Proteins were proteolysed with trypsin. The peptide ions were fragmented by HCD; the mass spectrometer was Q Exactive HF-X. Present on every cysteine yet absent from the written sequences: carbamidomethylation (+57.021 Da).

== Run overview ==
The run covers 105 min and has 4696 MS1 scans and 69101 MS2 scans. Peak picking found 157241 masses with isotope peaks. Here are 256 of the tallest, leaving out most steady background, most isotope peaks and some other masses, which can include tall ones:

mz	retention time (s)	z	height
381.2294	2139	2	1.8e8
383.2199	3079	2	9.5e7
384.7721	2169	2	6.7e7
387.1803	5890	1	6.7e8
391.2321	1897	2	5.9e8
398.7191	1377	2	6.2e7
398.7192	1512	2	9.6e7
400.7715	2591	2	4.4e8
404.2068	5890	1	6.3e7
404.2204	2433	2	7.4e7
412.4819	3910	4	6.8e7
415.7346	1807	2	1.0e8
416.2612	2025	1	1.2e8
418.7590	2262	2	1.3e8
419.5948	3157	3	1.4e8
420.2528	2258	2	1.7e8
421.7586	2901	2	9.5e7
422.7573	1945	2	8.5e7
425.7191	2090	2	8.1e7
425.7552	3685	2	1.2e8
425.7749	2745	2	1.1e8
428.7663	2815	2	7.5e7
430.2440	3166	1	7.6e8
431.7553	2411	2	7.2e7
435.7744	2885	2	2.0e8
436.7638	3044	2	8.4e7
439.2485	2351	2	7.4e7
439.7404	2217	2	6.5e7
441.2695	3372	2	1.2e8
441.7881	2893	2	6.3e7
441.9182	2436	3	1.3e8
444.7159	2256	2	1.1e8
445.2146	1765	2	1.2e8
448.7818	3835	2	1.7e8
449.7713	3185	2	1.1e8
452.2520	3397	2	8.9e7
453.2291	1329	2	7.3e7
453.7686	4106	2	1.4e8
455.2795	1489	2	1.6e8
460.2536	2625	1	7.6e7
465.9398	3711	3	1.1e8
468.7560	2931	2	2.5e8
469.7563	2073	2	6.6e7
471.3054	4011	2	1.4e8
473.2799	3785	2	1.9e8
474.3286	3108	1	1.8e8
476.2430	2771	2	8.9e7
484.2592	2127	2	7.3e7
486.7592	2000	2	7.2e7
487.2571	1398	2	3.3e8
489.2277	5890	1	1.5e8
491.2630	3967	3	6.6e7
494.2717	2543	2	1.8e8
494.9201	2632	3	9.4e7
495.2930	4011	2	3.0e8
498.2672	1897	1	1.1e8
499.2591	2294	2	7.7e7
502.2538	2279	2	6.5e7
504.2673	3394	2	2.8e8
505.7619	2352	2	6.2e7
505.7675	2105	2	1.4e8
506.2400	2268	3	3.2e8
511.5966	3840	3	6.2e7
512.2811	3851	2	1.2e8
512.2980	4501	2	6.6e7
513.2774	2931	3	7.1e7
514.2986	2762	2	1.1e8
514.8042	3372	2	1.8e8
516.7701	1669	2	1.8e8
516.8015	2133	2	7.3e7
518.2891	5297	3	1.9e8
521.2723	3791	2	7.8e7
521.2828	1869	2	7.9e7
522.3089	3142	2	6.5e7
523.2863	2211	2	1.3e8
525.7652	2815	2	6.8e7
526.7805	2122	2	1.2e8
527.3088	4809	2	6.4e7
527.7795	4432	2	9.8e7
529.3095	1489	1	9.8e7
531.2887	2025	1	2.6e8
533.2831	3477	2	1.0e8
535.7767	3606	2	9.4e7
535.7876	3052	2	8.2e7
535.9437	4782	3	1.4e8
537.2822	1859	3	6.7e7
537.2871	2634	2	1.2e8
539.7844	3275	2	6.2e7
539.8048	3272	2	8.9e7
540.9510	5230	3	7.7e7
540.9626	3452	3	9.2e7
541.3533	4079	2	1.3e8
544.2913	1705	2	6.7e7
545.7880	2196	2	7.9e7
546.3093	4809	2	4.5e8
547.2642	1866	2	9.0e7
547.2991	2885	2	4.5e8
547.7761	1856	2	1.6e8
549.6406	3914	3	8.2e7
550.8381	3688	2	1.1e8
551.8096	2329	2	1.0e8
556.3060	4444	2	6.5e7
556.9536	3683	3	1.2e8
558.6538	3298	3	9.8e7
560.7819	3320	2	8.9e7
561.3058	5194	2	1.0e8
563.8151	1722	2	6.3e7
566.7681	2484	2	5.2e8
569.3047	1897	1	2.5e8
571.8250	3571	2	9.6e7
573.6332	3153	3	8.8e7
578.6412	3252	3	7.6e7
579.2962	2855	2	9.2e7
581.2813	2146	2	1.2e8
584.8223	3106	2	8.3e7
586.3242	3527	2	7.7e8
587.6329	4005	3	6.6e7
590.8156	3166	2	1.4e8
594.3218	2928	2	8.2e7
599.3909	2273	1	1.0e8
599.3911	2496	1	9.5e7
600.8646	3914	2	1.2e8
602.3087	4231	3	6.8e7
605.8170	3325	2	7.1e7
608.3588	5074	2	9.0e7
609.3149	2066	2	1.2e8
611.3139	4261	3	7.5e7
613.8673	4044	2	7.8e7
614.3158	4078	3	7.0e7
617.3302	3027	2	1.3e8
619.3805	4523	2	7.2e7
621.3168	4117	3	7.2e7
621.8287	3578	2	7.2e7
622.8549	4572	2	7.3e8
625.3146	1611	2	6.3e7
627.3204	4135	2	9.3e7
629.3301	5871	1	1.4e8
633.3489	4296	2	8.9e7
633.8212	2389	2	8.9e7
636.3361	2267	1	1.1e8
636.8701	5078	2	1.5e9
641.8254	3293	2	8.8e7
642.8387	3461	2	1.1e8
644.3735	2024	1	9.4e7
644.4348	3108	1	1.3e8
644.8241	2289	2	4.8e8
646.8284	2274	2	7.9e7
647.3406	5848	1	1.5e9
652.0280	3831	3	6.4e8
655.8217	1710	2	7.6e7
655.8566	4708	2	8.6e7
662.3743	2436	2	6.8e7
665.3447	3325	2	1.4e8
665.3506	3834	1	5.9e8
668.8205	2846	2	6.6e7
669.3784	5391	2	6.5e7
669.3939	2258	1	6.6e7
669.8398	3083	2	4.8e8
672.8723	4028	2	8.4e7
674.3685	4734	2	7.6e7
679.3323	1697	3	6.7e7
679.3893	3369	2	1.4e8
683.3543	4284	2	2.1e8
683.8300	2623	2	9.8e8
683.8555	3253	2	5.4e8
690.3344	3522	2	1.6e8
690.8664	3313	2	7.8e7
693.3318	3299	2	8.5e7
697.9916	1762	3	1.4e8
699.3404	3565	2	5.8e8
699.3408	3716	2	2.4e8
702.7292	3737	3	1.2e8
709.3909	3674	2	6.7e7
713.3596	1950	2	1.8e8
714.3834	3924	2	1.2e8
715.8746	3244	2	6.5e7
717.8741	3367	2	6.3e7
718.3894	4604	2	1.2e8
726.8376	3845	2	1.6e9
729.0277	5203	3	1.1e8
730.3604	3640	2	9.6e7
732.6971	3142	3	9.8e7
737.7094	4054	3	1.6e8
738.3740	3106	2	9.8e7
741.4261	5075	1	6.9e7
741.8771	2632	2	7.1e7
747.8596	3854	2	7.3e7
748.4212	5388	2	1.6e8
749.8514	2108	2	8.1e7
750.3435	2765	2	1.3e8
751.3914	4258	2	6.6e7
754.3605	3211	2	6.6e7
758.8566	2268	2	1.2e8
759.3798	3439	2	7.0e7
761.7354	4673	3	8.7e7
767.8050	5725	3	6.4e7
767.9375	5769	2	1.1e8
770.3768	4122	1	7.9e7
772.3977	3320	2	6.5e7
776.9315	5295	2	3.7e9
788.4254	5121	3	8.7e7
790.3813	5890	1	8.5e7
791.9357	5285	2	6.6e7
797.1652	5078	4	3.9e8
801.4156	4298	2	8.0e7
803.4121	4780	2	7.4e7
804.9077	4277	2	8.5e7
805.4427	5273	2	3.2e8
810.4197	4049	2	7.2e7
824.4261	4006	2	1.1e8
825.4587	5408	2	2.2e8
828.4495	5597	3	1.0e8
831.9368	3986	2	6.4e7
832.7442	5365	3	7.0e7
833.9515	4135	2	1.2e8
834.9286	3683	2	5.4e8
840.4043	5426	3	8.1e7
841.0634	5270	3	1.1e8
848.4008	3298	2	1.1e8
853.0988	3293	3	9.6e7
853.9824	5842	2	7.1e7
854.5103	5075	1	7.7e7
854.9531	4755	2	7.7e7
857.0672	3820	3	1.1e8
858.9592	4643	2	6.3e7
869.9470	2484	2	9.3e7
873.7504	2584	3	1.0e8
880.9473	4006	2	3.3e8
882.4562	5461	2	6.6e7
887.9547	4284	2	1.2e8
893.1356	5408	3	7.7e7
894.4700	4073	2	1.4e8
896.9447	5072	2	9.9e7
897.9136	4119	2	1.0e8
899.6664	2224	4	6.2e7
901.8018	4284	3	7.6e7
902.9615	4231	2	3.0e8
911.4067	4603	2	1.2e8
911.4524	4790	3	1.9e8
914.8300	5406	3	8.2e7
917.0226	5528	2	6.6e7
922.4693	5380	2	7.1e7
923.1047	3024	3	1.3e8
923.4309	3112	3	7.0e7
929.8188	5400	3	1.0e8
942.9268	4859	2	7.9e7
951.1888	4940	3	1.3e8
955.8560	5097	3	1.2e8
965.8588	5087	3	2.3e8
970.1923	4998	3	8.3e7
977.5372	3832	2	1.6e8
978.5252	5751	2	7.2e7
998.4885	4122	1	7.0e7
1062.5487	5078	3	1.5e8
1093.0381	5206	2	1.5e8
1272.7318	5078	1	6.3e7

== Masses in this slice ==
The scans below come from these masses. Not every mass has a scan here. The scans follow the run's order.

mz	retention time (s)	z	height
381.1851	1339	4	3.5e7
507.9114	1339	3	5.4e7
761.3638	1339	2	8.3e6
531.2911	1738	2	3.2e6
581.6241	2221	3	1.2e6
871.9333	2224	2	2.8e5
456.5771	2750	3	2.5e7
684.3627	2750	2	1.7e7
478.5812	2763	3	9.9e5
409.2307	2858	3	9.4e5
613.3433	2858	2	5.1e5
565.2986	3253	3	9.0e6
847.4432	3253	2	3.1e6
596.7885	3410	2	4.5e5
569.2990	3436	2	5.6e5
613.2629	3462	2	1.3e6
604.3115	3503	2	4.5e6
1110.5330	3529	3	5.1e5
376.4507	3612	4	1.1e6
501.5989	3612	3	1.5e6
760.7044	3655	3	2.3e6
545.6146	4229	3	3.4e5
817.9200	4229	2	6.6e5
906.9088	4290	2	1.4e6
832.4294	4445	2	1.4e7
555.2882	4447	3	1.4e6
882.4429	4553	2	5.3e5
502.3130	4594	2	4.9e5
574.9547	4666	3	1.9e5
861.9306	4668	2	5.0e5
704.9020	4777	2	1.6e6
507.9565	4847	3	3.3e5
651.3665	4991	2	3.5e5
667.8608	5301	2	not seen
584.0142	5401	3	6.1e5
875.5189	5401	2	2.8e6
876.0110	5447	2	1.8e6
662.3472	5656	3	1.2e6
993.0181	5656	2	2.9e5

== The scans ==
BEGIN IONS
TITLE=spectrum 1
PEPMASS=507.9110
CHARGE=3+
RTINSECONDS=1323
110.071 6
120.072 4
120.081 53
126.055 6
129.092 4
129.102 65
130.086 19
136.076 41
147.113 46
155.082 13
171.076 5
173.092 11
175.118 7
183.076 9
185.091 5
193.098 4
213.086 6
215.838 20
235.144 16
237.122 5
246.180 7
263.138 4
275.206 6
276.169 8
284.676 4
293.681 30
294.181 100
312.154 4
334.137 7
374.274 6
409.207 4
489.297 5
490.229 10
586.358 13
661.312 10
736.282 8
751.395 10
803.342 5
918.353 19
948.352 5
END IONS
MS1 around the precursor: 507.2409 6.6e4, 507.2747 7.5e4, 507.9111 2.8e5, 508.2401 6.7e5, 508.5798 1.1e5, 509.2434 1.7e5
Proposed peptides:
1. EAGYREDDPDVKK, probability 0.99
Peaks accounted for: 129.102 y1-H2O, 130.086 y1-NH3, 136.076 Imm-Y, 147.113 y1, 173.092 a2, 183.076 b2-H2O, 275.206 y2, 284.676 y5-H2O^2, 293.681 y5^2, 312.154 PDV internal, 374.274 y3, 489.297 y4, 586.358 y5, 661.312 y11^2, 803.342 b7-H2O, 918.353 b8-H2O

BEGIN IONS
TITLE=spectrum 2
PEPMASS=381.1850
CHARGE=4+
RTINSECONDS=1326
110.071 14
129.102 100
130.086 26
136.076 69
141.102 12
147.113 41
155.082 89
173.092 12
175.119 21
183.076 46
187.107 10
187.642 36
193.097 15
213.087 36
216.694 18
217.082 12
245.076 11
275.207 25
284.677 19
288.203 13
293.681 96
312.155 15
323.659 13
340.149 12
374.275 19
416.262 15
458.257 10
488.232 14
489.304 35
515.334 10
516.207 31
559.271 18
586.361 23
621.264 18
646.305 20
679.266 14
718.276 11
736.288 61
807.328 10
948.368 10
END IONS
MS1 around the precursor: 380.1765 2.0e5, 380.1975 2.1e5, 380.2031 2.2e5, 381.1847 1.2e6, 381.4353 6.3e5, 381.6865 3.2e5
Same neutral mass as scan 1, at another charge and at about the same time. Recurring here: scan 1's y1, y2, y3, y4, y5 and y5^2.
Proposed peptides:
1. EAGYREDDPDVKK, probability 0.90
Peaks accounted for: 129.102 y1-H2O, 130.086 y1-NH3, 136.076 Imm-Y, 147.113 y1, 173.092 a2, 183.076 b2-H2O, 187.642 y3^2, 213.087 DP internal, 217.082 ED-CO internal, 245.076 ED internal, 275.207 y2, 284.677 y5-H2O^2, 293.681 y5^2, 312.155 PDV internal, 374.275 y3, 489.304 y4, 516.207 REDD internal, 586.361 y5

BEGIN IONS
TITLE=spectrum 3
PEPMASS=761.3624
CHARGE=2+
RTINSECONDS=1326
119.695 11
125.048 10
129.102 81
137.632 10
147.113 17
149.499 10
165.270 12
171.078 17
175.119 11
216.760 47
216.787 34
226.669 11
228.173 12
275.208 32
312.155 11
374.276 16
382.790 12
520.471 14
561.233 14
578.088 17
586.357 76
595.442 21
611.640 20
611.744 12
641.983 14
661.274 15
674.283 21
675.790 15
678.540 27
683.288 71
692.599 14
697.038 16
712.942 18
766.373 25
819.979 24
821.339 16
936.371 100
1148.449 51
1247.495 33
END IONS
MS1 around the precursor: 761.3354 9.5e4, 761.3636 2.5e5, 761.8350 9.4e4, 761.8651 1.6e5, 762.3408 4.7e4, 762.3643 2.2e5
The same neutral mass as scan 2, at another charge and at about the same time. Recurring here: scan 2's y1, y2, y3 and y5.
Proposed peptides:
1. EAGYREDDPDVKK, probability 0.90
Peaks accounted for: 129.102 y1-H2O, 147.113 y1, 275.208 y2, 312.155 PDV internal, 374.276 y3, 586.357 y5, 821.339 b7, 936.371 b8, 1148.449 b10

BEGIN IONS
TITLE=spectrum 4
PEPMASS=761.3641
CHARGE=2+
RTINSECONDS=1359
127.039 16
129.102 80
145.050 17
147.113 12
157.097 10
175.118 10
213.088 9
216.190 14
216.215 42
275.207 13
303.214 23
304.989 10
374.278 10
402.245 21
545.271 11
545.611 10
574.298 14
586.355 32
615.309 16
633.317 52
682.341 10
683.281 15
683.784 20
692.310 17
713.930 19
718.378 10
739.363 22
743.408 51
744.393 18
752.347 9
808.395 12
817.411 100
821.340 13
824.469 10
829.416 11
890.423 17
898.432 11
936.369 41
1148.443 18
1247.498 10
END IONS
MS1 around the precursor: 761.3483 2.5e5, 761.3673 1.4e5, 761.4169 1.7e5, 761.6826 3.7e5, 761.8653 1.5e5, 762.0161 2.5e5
Same neutral mass as scan 1, in a different charge state. Shared peaks include that scan's y1, y2, y3 and y5.
Proposed peptides:
1. EAGYREDDPDVKK, probability 0.90
Peaks accounted for: 129.102 y1-H2O, 147.113 y1, 275.207 y2, 374.278 y3, 586.355 y5, 752.347 parent-H2O^2, 821.340 b7, 936.369 b8, 1148.443 b10

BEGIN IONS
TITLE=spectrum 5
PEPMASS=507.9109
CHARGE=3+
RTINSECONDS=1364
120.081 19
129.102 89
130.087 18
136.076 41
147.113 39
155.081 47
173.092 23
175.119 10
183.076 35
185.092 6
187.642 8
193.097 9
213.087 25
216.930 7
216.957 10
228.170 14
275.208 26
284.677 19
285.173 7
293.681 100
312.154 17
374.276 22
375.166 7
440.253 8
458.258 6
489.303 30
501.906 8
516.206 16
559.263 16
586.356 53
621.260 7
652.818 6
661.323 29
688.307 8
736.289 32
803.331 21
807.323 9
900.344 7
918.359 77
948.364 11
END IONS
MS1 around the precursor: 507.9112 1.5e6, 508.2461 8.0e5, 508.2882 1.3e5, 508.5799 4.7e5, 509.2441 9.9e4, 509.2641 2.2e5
Same neutral mass as scan 2, at another charge. Recurring here: scan 2's y1, y2, y3, y3^2, y4, y5 and y5^2.
Proposed peptides:
1. EAGYREDDPDVKK, probability 0.99
Peaks accounted for: 129.102 y1-H2O, 130.087 y1-NH3, 136.076 Imm-Y, 147.113 y1, 173.092 a2, 183.076 b2-H2O, 185.092 DP-CO internal, 187.642 y3^2, 213.087 DP internal, 228.170 VK internal, 275.208 y2, 284.677 y5-H2O^2, 293.681 y5^2, 312.154 PDV internal, 374.276 y3, 440.253 PDVK internal, 489.303 y4, 501.906 parent-H2O^3, 516.206 REDD internal, 559.263 b5-H2O, 586.356 y5, 661.323 y11^2, 688.307 b12^2, 803.331 b7-H2O, 918.359 b8-H2O

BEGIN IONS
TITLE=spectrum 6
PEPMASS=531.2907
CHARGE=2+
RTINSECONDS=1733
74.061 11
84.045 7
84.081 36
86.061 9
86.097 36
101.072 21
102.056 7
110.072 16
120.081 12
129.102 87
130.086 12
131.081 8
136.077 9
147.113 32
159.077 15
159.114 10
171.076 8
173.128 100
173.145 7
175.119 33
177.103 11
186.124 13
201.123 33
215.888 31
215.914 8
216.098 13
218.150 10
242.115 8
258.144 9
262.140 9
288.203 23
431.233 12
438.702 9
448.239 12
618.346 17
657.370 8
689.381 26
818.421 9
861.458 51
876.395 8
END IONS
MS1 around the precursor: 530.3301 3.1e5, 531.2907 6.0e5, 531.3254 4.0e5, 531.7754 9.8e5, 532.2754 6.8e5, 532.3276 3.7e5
Proposed peptides:
1. TVGFQERPK, probability 0.98
Peaks accounted for: 74.061 a1, 84.045 Imm-E-H2O, 84.081 Imm-K-NH3, 101.072 Imm-Q, 102.056 Imm-E, 120.081 Imm-F, 129.102 y1-H2O, 130.086 y1-NH3, 147.113 y1, 173.128 a2, 201.123 b2, 258.144 b3, 431.233 y7^2, 657.370 y5, 818.421 b7, 861.458 y7

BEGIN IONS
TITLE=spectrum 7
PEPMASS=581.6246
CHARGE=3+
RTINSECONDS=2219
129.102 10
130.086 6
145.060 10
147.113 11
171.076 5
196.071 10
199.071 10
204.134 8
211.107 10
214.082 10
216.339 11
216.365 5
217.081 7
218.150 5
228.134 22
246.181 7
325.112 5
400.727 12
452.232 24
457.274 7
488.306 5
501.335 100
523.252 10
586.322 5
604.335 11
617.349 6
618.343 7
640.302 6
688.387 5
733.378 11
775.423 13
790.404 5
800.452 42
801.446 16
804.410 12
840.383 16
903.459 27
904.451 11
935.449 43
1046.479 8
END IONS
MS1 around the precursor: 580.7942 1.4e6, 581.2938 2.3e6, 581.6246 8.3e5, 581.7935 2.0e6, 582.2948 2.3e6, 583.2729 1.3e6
Proposed peptides:
1. PREEQAEVADSAALEK, probability 0.90
Peaks accounted for: 129.102 y1-H2O, 130.086 y1-NH3, 147.113 y1, 618.343 y6, 640.302 b5, 733.378 y7, 804.410 y8, 840.383 b7

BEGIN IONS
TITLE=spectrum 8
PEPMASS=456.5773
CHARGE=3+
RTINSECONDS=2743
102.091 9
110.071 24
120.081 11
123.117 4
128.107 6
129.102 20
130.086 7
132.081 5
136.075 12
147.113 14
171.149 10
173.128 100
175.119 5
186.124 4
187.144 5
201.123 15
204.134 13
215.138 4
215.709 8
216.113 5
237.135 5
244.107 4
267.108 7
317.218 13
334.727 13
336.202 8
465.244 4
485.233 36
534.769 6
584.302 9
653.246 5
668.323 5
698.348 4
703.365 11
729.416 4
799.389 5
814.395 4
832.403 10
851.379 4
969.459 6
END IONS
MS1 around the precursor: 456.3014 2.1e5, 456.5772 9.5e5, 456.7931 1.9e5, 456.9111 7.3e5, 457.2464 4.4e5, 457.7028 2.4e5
Proposed peptides:
1. SIVVHEGVDDLGK, probability 0.99
Peaks accounted for: 110.071 Imm-H, 129.102 y1-H2O, 130.086 y1-NH3, 147.113 y1, 173.128 a2, 186.124 y2-H2O, 201.123 b2, 204.134 y2, 237.135 VH internal, 267.108 HE internal, 317.218 y3, 336.202 VVH internal, 465.244 VVHE internal, 485.233 y9^2, 534.769 y10^2, 584.302 y11^2, 703.365 y7, 814.395 y8-H2O, 832.403 y8, 969.459 y9

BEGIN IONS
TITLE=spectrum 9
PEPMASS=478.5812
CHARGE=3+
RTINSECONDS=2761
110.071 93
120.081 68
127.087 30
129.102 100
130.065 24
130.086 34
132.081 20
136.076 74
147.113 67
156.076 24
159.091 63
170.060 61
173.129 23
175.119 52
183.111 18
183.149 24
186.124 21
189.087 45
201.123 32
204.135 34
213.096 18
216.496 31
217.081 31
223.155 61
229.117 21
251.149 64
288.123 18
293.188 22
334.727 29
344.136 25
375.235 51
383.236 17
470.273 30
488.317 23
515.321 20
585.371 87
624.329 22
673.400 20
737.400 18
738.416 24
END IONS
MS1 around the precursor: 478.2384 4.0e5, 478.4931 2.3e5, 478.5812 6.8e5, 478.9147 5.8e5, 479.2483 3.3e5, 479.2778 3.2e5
Proposed peptides:
1. WGPNHAADPIVTR, probability 0.90
Peaks accounted for: 110.071 Imm-H, 159.091 Imm-W, 175.119 y1, 288.123 b5-NH3^2, 293.188 y5^2, 375.235 y3, 488.317 y4, 585.371 y5, 624.329 y12^2

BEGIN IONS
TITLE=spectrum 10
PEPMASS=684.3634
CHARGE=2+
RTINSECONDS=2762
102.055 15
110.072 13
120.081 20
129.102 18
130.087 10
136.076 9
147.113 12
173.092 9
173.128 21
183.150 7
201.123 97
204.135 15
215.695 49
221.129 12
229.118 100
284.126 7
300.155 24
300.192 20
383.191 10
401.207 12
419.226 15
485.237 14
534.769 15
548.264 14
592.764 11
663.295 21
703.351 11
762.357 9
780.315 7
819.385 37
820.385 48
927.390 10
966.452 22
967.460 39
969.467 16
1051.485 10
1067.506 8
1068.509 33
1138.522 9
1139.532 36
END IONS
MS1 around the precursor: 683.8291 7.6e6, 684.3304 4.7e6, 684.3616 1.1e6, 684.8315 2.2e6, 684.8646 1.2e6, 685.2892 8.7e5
The same neutral mass as scan 8, at another charge and at about the same time. Recurring here: scan 8's b2, y1, y2, y9, y9^2 and y10^2.
Proposed peptides:
1. SIVVHEGVDDLGK, probability 0.99
Peaks accounted for: 102.055 Imm-E, 110.072 Imm-H, 129.102 y1-H2O, 130.087 y1-NH3, 147.113 y1, 173.128 a2, 201.123 b2, 204.135 y2, 300.192 b3, 485.237 y9^2, 534.769 y10^2, 969.467 y9

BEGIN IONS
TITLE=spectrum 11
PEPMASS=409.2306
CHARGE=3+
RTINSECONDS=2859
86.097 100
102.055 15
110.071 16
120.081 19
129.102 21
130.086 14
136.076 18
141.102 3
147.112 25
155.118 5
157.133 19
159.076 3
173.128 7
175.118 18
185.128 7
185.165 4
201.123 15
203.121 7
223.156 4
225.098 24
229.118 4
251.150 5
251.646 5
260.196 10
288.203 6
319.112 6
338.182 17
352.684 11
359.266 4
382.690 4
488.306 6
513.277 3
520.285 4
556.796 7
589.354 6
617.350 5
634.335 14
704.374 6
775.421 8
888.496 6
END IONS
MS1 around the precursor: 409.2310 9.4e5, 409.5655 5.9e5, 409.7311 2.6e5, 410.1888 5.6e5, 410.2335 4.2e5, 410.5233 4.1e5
Proposed peptides:
1. ISHITGEEVLK, probability 0.99
Peaks accounted for: 86.097 Imm-L/I, 102.055 Imm-E, 110.071 Imm-H, 129.102 y1-H2O, 130.086 y1-NH3, 147.112 y1, 159.076 TG internal, 173.128 a2, 201.123 b2, 223.156 HI-CO internal, 225.098 SH internal, 229.118 EV internal, 251.150 HI internal, 260.196 y2, 338.182 b3, 359.266 y3, 488.306 y4, 513.277 y9^2, 556.796 y10^2, 617.350 y5, 775.421 y7, 888.496 y8

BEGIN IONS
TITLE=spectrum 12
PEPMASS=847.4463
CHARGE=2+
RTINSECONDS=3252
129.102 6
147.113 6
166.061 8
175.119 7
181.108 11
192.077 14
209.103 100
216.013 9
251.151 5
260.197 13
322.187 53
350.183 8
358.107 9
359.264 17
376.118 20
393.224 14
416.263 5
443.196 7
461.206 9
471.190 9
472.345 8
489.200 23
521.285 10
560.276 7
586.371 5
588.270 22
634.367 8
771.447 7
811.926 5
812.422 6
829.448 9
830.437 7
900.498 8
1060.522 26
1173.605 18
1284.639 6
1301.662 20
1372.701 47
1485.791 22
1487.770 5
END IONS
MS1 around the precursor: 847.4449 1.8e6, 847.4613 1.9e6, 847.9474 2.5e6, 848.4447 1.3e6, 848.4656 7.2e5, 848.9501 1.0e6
Proposed peptides:
1. AHIAQLCENAGLLQR, probability 0.99
Peaks accounted for: 175.119 y1, 181.108 a2, 209.103 b2, 251.151 HI internal, 322.187 b3, 393.224 b4, 416.263 y3, 521.285 b5, 586.371 y5, 634.367 b6, 771.447 y7, 811.926 y14^2, 812.422 y14^2+i, 900.498 y8, 1060.522 y9, 1173.605 y10, 1284.639 y11-NH3, 1301.662 y11, 1372.701 y12, 1485.791 y13

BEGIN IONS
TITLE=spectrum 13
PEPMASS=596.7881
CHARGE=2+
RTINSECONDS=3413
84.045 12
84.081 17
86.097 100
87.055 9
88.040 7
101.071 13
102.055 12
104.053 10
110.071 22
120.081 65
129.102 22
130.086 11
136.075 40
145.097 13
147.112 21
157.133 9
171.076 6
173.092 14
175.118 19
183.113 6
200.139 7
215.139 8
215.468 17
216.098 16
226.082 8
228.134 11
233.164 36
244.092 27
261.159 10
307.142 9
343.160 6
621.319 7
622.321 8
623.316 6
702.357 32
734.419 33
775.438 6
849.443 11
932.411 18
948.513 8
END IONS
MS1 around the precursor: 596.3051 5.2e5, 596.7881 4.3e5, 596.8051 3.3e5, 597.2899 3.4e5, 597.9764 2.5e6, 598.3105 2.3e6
Proposed peptides:
1. FLDDPEMVAR, probability 0.90
Peaks accounted for: 84.045 Imm-E-H2O, 86.097 Imm-L/I, 88.040 Imm-D, 102.055 Imm-E, 104.053 Imm-M, 120.081 Imm-F, 175.118 y1, 233.164 a2, 261.159 b2, 702.357 y6, 932.411 y8
Probably mixed in: NEVDPTLTFR, 2+, precursor 596.30. Ions: 244.092 b2, 343.160 b3, 734.419 y6, 849.443 y7, 948.513 y8

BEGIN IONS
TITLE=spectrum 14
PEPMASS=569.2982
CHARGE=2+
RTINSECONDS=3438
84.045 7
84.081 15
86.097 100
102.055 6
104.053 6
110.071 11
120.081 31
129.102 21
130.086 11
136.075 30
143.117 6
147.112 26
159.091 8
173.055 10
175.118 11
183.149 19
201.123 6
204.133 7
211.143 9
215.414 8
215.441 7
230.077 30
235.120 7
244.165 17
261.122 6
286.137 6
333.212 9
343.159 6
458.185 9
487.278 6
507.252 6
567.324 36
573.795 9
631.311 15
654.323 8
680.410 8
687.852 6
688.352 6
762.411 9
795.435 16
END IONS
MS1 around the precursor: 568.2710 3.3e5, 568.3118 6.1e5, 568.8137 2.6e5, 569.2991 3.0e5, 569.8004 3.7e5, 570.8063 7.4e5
Proposed peptides:
1. DGGLDIPHSVK, probability 0.99
Peaks accounted for: 84.081 Imm-K-NH3, 86.097 Imm-L/I, 110.071 Imm-H, 129.102 y1-H2O, 130.086 y1-NH3, 147.112 y1, 173.055 b2, 183.149 IP-CO internal, 211.143 IP internal, 230.077 b3, 235.120 PH internal, 286.137 GLD internal, 333.212 y3, 343.159 b4, 458.185 b5, 567.324 y5, 680.410 y6, 795.435 y7

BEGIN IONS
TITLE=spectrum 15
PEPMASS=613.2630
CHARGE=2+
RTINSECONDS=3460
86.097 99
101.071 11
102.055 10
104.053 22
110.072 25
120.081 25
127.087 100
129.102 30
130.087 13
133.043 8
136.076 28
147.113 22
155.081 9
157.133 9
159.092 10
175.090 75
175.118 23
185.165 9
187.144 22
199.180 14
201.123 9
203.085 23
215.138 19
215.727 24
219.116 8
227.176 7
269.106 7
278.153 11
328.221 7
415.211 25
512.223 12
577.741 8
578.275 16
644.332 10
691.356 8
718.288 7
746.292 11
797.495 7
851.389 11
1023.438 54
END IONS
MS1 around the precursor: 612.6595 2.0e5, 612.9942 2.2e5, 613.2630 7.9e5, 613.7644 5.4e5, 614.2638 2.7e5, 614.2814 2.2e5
Proposed peptides:
1. AMGDCLYHMK, probability 0.99
Peaks accounted for: 86.097 Imm-L/I, 104.053 Imm-M, 110.072 Imm-H, 129.102 y1-H2O, 130.087 y1-NH3, 133.043 Imm-C(cam), 136.076 Imm-Y, 147.113 y1, 175.090 a2, 203.085 b2, 269.106 HM internal, 278.153 y2, 415.211 y3, 512.223 y8^2, 577.741 y9^2, 578.275 y4, 691.356 y5, 851.389 y6, 1023.438 y8

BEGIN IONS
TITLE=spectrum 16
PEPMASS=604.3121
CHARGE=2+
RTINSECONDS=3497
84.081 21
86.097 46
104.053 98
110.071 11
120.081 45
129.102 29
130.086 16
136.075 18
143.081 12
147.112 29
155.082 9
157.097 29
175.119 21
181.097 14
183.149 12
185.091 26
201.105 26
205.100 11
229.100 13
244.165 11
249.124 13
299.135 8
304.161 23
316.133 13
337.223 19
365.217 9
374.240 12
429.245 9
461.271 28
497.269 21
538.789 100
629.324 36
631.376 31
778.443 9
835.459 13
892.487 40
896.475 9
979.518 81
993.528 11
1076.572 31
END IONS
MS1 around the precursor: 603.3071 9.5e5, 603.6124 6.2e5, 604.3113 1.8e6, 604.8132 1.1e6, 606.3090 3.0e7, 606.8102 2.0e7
Proposed peptides:
1. MPSGGFGISGGIK, probability 0.98
Peaks accounted for: 84.081 Imm-K-NH3, 86.097 Imm-L/I, 104.053 Imm-M, 120.081 Imm-F, 129.102 y1-H2O, 130.086 y1-NH3, 147.112 y1, 157.097 PS-CO internal, 185.091 PS internal, 201.105 a2, 229.100 b2, 299.135 PSGG internal, 316.133 b3, 374.240 y4, 461.271 y5, 538.789 y12^2, 631.376 y7, 778.443 y8, 835.459 y9, 892.487 y10, 979.518 y11, 1076.572 y12

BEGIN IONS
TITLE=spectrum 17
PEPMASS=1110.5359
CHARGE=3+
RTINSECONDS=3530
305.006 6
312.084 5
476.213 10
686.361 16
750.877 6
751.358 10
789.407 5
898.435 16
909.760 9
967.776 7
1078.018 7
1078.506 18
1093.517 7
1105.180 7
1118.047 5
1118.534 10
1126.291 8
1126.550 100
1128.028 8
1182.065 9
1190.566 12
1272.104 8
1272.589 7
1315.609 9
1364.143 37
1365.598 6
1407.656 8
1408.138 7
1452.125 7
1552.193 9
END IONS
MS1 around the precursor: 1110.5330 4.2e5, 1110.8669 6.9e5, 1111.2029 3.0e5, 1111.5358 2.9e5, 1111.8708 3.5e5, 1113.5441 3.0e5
Proposed peptides: unknown

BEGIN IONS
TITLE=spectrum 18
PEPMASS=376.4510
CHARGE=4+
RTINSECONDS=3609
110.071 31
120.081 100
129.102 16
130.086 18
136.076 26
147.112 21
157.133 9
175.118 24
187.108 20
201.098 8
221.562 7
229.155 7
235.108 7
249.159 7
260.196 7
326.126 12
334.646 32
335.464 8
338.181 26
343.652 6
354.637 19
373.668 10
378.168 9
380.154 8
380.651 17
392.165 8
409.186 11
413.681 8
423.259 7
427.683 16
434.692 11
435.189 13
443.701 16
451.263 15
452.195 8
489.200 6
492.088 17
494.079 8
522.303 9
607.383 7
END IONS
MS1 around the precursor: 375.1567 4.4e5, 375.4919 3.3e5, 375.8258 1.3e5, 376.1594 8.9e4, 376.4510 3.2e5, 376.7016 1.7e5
Proposed peptides:
1. IDVHMYHALYLK, probability 0.90
Peaks accounted for: 110.071 Imm-H, 129.102 y1-H2O, 130.086 y1-NH3, 136.076 Imm-Y, 147.112 y1, 260.196 y2, 423.259 y3, 607.383 y5

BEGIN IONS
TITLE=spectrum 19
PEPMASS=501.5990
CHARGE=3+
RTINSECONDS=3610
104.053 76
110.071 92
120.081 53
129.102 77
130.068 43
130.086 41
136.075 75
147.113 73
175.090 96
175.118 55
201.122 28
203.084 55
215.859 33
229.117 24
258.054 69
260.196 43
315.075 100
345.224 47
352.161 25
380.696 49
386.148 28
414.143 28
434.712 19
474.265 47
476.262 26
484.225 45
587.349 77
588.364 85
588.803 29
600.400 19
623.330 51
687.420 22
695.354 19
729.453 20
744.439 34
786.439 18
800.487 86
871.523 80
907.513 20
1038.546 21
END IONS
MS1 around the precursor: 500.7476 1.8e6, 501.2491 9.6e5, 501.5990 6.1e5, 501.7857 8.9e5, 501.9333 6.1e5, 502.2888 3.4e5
Proposed peptides:
1. IDVHMYHALYLK, probability 0.99
Peaks accounted for: 104.053 Imm-M, 110.071 Imm-H, 129.102 y1-H2O, 130.086 y1-NH3, 136.075 Imm-Y, 147.113 y1, 201.122 a2, 229.117 b2, 260.196 y2, 352.161 DVH internal, 484.225 b8^2, 695.354 y11^2, 744.439 y6, 907.513 y7, 1038.546 y8

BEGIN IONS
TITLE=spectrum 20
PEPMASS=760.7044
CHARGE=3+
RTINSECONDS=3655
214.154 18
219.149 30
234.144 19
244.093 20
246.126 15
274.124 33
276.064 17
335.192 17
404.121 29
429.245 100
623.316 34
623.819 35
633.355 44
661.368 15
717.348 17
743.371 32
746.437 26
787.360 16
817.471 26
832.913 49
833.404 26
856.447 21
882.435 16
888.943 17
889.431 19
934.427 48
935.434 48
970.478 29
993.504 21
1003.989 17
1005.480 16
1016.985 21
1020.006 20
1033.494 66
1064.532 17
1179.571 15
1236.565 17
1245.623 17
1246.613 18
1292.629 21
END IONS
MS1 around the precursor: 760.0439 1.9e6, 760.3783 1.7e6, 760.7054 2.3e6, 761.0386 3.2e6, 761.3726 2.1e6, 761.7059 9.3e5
Proposed peptides:
1. ICDQVSDAVLDAHLAQDPNAK, probability 0.90
Peaks accounted for: 246.126 a2, 274.124 b2, 404.121 CDQ internal, 429.245 y4, 743.371 y7, 832.913 y16^2, 856.447 y8, 882.435 y17^2, 993.504 y9, 1003.989 y19^2, 1064.532 y10, 1179.571 y11

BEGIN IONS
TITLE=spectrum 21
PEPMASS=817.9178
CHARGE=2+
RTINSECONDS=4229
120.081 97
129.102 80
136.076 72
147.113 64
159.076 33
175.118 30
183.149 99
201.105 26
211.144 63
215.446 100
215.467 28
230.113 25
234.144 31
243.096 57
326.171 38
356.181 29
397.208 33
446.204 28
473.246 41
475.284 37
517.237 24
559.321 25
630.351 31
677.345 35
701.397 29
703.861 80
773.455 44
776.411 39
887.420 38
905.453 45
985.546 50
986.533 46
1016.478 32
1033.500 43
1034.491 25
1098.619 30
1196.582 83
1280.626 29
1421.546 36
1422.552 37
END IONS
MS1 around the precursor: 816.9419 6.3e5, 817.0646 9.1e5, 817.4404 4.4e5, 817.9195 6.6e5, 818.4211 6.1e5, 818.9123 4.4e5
Proposed peptides:
1. LDPLYQEVSDLQSK, probability 0.99
Peaks accounted for: 129.102 y1-H2O, 136.076 Imm-Y, 147.113 y1, 234.144 y2, 326.171 b3, 475.284 y4, 677.345 y6, 703.861 y12^2, 776.411 y7, 905.453 y8, 1016.478 y9-NH3, 1033.500 y9, 1196.582 y10
Probably mixed in: SAASFALGNIAAGNLQK, 2+, precursor 816.94. Ions: 159.076 b2, 230.113 b3, 559.321 y5, 630.351 y6, 701.397 y7, 985.546 y10, 1098.619 y11

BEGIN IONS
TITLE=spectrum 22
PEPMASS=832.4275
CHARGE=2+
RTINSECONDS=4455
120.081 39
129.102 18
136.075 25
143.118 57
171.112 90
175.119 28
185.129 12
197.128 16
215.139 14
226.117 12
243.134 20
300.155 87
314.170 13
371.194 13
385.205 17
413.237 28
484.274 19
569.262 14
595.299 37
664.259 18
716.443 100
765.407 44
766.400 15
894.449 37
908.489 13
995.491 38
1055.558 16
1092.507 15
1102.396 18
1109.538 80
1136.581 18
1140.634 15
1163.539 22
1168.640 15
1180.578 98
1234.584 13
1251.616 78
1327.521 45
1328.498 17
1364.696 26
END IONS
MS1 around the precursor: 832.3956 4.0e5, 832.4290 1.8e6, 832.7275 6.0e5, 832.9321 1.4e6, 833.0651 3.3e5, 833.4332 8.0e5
Proposed peptides:
1. AVELAANTEGICFIR, probability 0.99
Peaks accounted for: 120.081 Imm-F, 143.118 a2, 171.112 b2, 175.119 y1, 185.129 LA internal, 215.139 EL-CO internal, 243.134 EL internal, 300.155 b3, 314.170 ELA internal, 385.205 ELAA internal, 413.237 b4, 484.274 b5, 595.299 y4, 765.407 y6, 894.449 y7, 995.491 y8, 1092.507 y9-NH3, 1109.538 y9, 1163.539 y10-NH3, 1180.578 y10, 1234.584 y11-NH3, 1251.616 y11, 1364.696 y12

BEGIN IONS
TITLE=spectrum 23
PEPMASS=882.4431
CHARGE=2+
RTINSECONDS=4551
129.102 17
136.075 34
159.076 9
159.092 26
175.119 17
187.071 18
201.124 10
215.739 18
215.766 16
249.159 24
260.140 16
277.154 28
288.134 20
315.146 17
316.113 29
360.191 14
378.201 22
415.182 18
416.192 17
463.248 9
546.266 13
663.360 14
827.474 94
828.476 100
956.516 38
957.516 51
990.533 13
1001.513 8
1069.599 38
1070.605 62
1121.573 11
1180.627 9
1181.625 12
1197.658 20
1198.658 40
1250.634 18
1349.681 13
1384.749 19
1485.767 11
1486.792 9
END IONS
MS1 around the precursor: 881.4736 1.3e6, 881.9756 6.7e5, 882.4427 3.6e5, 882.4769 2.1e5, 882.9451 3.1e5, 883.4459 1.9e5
Proposed peptides:
1. GEEVVEMDVISLGTGTK, probability 0.99
Peaks accounted for: 129.102 y1-H2O, 159.076 a2, 187.071 b2, 316.113 b3, 415.182 b4, 463.248 y5, 663.360 y7, 990.533 y10, 1121.573 y11, 1250.634 y12, 1349.681 y13

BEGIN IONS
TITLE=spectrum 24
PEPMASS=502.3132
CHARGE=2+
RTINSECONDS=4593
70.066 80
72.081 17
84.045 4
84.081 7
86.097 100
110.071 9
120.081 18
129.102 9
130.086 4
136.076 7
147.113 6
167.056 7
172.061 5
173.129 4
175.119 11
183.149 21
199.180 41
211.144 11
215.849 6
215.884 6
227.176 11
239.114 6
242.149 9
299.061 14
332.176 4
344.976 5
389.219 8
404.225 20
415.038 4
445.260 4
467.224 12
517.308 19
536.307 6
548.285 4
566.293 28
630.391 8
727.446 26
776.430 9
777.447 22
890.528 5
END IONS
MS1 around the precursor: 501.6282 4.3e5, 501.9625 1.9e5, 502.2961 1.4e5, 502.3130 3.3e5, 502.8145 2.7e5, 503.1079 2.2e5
Proposed peptides:
1. IILFIQEK, probability 0.60
Peaks accounted for: 84.045 Imm-E-H2O, 84.081 Imm-K-NH3, 86.097 Imm-L/I, 120.081 Imm-F, 129.102 y1-H2O, 130.086 y1-NH3, 147.113 y1, 199.180 a2, 227.176 b2, 389.219 FIQ internal, 517.308 y4, 777.447 y6, 890.528 y7

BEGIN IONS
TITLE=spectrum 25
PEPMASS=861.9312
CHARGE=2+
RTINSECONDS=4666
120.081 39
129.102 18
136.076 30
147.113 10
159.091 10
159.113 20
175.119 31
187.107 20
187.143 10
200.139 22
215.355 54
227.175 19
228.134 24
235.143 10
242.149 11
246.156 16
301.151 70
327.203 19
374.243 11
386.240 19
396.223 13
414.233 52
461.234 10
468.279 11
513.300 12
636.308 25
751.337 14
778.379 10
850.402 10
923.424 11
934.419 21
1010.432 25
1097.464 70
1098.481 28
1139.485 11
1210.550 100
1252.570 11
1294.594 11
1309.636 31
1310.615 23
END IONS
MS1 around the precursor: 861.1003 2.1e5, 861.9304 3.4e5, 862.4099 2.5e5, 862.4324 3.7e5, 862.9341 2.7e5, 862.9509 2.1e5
Proposed peptides:
1. SVNLVLSCVDNFEAR, probability 0.99
Peaks accounted for: 120.081 Imm-F, 159.113 a2, 175.119 y1, 187.107 b2, 200.139 NL-CO internal, 228.134 NL internal, 246.156 y2, 301.151 b3, 327.203 VNL internal, 386.240 a4, 396.223 b4-H2O, 414.233 b4, 513.300 b5, 636.308 y5, 751.337 y6, 850.402 y7, 1010.432 y8, 1097.464 y9, 1210.550 y10

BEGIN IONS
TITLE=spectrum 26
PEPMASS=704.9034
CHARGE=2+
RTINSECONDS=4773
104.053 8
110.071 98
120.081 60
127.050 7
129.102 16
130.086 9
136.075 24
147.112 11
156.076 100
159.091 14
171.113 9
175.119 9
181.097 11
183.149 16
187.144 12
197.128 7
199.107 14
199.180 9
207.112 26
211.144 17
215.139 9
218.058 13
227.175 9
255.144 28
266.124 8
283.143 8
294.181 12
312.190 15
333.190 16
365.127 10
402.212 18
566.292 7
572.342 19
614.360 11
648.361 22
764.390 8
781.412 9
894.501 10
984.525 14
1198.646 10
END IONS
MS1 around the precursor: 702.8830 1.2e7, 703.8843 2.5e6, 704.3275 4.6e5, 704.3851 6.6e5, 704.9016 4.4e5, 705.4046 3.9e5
Proposed peptides:
1. LPTINNQLIFVH, probability 0.99
Peaks accounted for: 110.071 Imm-H, 120.081 Imm-F, 156.076 y1, 171.113 PT-CO internal, 181.097 PT-H2O internal, 183.149 a2, 187.144 TI-CO internal, 197.128 TI-H2O internal, 199.107 PT internal, 199.180 LI-CO internal, 211.144 b2, 215.139 TI internal, 227.175 LI internal, 255.144 y2, 294.181 b3-H2O, 312.190 b3, 402.212 y3, 648.361 y11^2, 764.390 b7-NH3, 781.412 b7, 894.501 b8, 984.525 y8, 1198.646 y10

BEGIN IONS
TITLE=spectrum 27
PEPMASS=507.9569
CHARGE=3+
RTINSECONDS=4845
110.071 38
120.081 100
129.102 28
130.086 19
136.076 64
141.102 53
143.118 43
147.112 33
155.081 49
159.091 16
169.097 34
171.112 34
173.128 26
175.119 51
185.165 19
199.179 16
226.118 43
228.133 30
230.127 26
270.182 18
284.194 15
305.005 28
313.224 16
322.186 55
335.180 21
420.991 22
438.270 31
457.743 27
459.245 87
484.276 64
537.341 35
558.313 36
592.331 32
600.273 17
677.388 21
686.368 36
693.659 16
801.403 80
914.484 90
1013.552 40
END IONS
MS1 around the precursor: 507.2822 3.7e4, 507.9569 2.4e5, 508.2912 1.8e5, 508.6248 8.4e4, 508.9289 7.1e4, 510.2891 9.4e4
Proposed peptides:
1. APGLGLVLDQVHFR, probability 0.99
Peaks accounted for: 110.071 Imm-H, 120.081 Imm-F, 141.102 a2, 143.118 GL-CO internal, 155.081 PG internal, 169.097 b2, 171.112 GL internal, 175.119 y1, 226.118 b3, 228.133 QV internal, 230.127 y3^2, 270.182 GLV internal, 284.194 LGL internal, 322.186 y2, 335.180 y5-NH3^2, 438.270 PGLGL internal, 457.743 y7^2, 459.245 y3, 484.276 y13^3, 537.341 PGLGLV internal, 558.313 y4, 592.331 y10^2, 677.388 y12^2, 686.368 y5, 801.403 y6, 914.484 y7, 1013.552 y8

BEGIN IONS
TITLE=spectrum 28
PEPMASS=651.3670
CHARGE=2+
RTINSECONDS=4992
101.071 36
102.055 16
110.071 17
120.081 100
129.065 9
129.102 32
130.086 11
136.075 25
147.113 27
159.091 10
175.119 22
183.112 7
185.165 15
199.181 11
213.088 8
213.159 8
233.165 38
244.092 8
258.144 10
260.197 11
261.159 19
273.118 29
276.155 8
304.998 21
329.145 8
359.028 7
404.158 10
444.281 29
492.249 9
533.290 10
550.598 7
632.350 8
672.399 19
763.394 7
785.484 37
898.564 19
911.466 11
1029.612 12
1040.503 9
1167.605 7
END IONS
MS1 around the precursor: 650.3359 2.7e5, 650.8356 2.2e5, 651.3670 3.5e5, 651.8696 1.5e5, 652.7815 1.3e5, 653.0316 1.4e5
Proposed peptides:
1. SGQMILAEALLR, probability 0.90
Peaks accounted for: 101.071 Imm-Q, 102.055 Imm-E, 175.119 y1, 273.118 b3, 404.158 b4, 672.399 y6, 785.484 y7, 898.564 y8, 1029.612 y9

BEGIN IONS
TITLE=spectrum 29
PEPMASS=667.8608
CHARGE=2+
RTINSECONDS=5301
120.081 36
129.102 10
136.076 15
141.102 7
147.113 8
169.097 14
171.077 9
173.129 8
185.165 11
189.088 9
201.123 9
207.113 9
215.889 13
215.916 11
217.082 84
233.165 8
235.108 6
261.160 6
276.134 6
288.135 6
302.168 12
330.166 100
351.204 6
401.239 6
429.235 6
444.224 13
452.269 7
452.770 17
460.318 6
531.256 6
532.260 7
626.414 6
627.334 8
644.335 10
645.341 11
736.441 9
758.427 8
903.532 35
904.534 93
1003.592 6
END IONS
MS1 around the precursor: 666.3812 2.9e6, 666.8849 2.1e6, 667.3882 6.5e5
Proposed peptides: no reliable match

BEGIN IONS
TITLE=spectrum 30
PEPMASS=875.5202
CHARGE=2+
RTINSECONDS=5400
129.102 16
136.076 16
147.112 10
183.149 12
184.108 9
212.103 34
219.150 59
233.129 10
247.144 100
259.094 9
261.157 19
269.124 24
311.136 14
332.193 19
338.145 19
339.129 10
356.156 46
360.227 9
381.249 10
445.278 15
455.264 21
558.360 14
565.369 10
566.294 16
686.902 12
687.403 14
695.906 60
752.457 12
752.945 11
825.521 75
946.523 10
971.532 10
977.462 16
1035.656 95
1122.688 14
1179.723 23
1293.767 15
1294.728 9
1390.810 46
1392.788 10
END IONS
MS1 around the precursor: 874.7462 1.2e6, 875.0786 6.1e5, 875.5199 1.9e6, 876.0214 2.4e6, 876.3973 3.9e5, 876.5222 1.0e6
Proposed peptides:
1. VFLPNGSPIPAVLLANK, probability 0.99
Peaks accounted for: 129.102 y1-H2O, 147.112 y1, 184.108 PN-CO internal, 212.103 PN internal, 219.150 a2, 247.144 b2, 261.157 y2, 269.124 PNG internal, 332.193 y3, 356.156 PNGS internal, 360.227 b3, 381.249 IPAV internal, 445.278 y4, 558.360 y5, 565.369 PAVLLA internal, 566.294 PNGSPI internal, 686.902 y14-H2O^2, 687.403 y14-NH3^2, 695.906 y14^2, 752.457 y15^2, 825.521 y8, 1035.656 y10, 1122.688 y11, 1179.723 y12, 1293.767 y13, 1390.810 y14

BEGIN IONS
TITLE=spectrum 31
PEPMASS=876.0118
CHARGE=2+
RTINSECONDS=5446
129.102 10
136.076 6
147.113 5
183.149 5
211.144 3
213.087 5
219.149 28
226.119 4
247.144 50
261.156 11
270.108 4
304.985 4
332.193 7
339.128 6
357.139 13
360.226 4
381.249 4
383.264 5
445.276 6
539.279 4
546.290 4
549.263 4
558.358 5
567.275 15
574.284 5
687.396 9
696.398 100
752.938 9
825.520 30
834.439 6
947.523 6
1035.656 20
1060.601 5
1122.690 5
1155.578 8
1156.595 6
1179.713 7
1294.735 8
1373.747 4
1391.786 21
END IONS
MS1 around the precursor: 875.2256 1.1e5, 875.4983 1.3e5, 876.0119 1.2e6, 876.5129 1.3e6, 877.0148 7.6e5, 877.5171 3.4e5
Compared with scan 30, this peptide measures about 0.98 Da heavier. The peaks in common include scan 30's y2, y3, y4, y5, y8, y10, y11 and y12. Moved by the same mass, divided by the ion's charge: that scan's y13 to 1294.735, y14 to 1391.786, y14^2 to 696.398, y15^2 to 752.938.
Proposed peptides:
1. VFLPN(deam)GSPIPAVLLANK, probability 0.99
Peaks accounted for: 129.102 y1-H2O, 147.113 y1, 183.149 LP-CO internal, 211.144 LP internal, 213.087 PN(deam) internal, 219.149 a2, 247.144 b2, 261.156 y2, 270.108 PN(deam)G internal, 332.193 y3, 357.139 PN(deam)GS internal, 360.226 b3, 381.249 IPAV internal, 445.276 y4, 558.358 y5, 567.275 PN(deam)GSPI internal, 687.396 y14-H2O^2, 696.398 y14^2, 752.938 y15^2, 825.520 y8, 1035.656 y10, 1122.690 y11, 1179.713 y12, 1294.735 y13, 1391.786 y14

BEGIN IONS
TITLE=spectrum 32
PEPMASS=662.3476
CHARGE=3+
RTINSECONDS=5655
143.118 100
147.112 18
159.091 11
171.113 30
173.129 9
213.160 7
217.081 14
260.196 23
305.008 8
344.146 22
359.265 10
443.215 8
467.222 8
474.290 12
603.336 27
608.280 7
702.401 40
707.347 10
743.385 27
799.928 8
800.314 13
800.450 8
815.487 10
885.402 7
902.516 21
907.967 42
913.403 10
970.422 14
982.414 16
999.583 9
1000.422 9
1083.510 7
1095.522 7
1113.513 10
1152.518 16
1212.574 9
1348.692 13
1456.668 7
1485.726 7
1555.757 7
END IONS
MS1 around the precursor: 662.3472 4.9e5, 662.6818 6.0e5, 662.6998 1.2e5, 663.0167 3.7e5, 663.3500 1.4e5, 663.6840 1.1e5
Proposed peptides:
1. AVSELSRPVFNDICHLK, probability 0.85
Peaks accounted for: 143.118 a2, 147.112 y1, 171.113 b2, 260.196 y2, 743.385 y12^2, 799.928 y13^2, 907.967 y15^2

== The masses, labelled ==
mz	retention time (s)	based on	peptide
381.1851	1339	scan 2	EAGYREDDPDVKK
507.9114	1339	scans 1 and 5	EAGYREDDPDVKK
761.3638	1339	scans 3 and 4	EAGYREDDPDVKK
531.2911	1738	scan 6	TVGFQERPK
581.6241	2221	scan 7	PREEQAEVADSAALEK
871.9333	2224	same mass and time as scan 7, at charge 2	PREEQAEVADSAALEK
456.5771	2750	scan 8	SIVVHEGVDDLGK
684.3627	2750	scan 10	SIVVHEGVDDLGK
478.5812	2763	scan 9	WGPNHAADPIVTR
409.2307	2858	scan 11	ISHITGEEVLK
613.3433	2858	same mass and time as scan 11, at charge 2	ISHITGEEVLK
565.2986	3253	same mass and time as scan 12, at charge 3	AHIAQLCENAGLLQR
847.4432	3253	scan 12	AHIAQLCENAGLLQR
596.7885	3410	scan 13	FLDDPEMVAR
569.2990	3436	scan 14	DGGLDIPHSVK
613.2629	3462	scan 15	AMGDCLYHMK
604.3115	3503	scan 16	MPSGGFGISGGIK
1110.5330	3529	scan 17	unknown
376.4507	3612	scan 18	IDVHMYHALYLK
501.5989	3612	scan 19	IDVHMYHALYLK
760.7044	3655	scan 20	ICDQVSDAVLDAHLAQDPNAK
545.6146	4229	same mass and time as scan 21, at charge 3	LDPLYQEVSDLQSK
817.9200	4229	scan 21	LDPLYQEVSDLQSK
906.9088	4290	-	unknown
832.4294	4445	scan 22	AVELAANTEGICFIR
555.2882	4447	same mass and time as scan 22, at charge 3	AVELAANTEGICFIR
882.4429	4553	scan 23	GEEVVEMDVISLGTGTK
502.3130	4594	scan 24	IILFIQEK (uncertain)
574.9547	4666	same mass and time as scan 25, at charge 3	SVNLVLSCVDNFEAR
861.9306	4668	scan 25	SVNLVLSCVDNFEAR
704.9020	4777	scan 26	LPTINNQLIFVH
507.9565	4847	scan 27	APGLGLVLDQVHFR
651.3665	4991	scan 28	SGQMILAEALLR
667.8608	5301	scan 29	unknown
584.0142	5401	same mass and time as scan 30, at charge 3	VFLPNGSPIPAVLLANK
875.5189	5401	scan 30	VFLPNGSPIPAVLLANK
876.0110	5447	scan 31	VFLPN(deam)GSPIPAVLLANK
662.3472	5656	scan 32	AVSELSRPVFNDICHLK
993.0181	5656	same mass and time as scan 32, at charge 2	AVSELSRPVFNDICHLK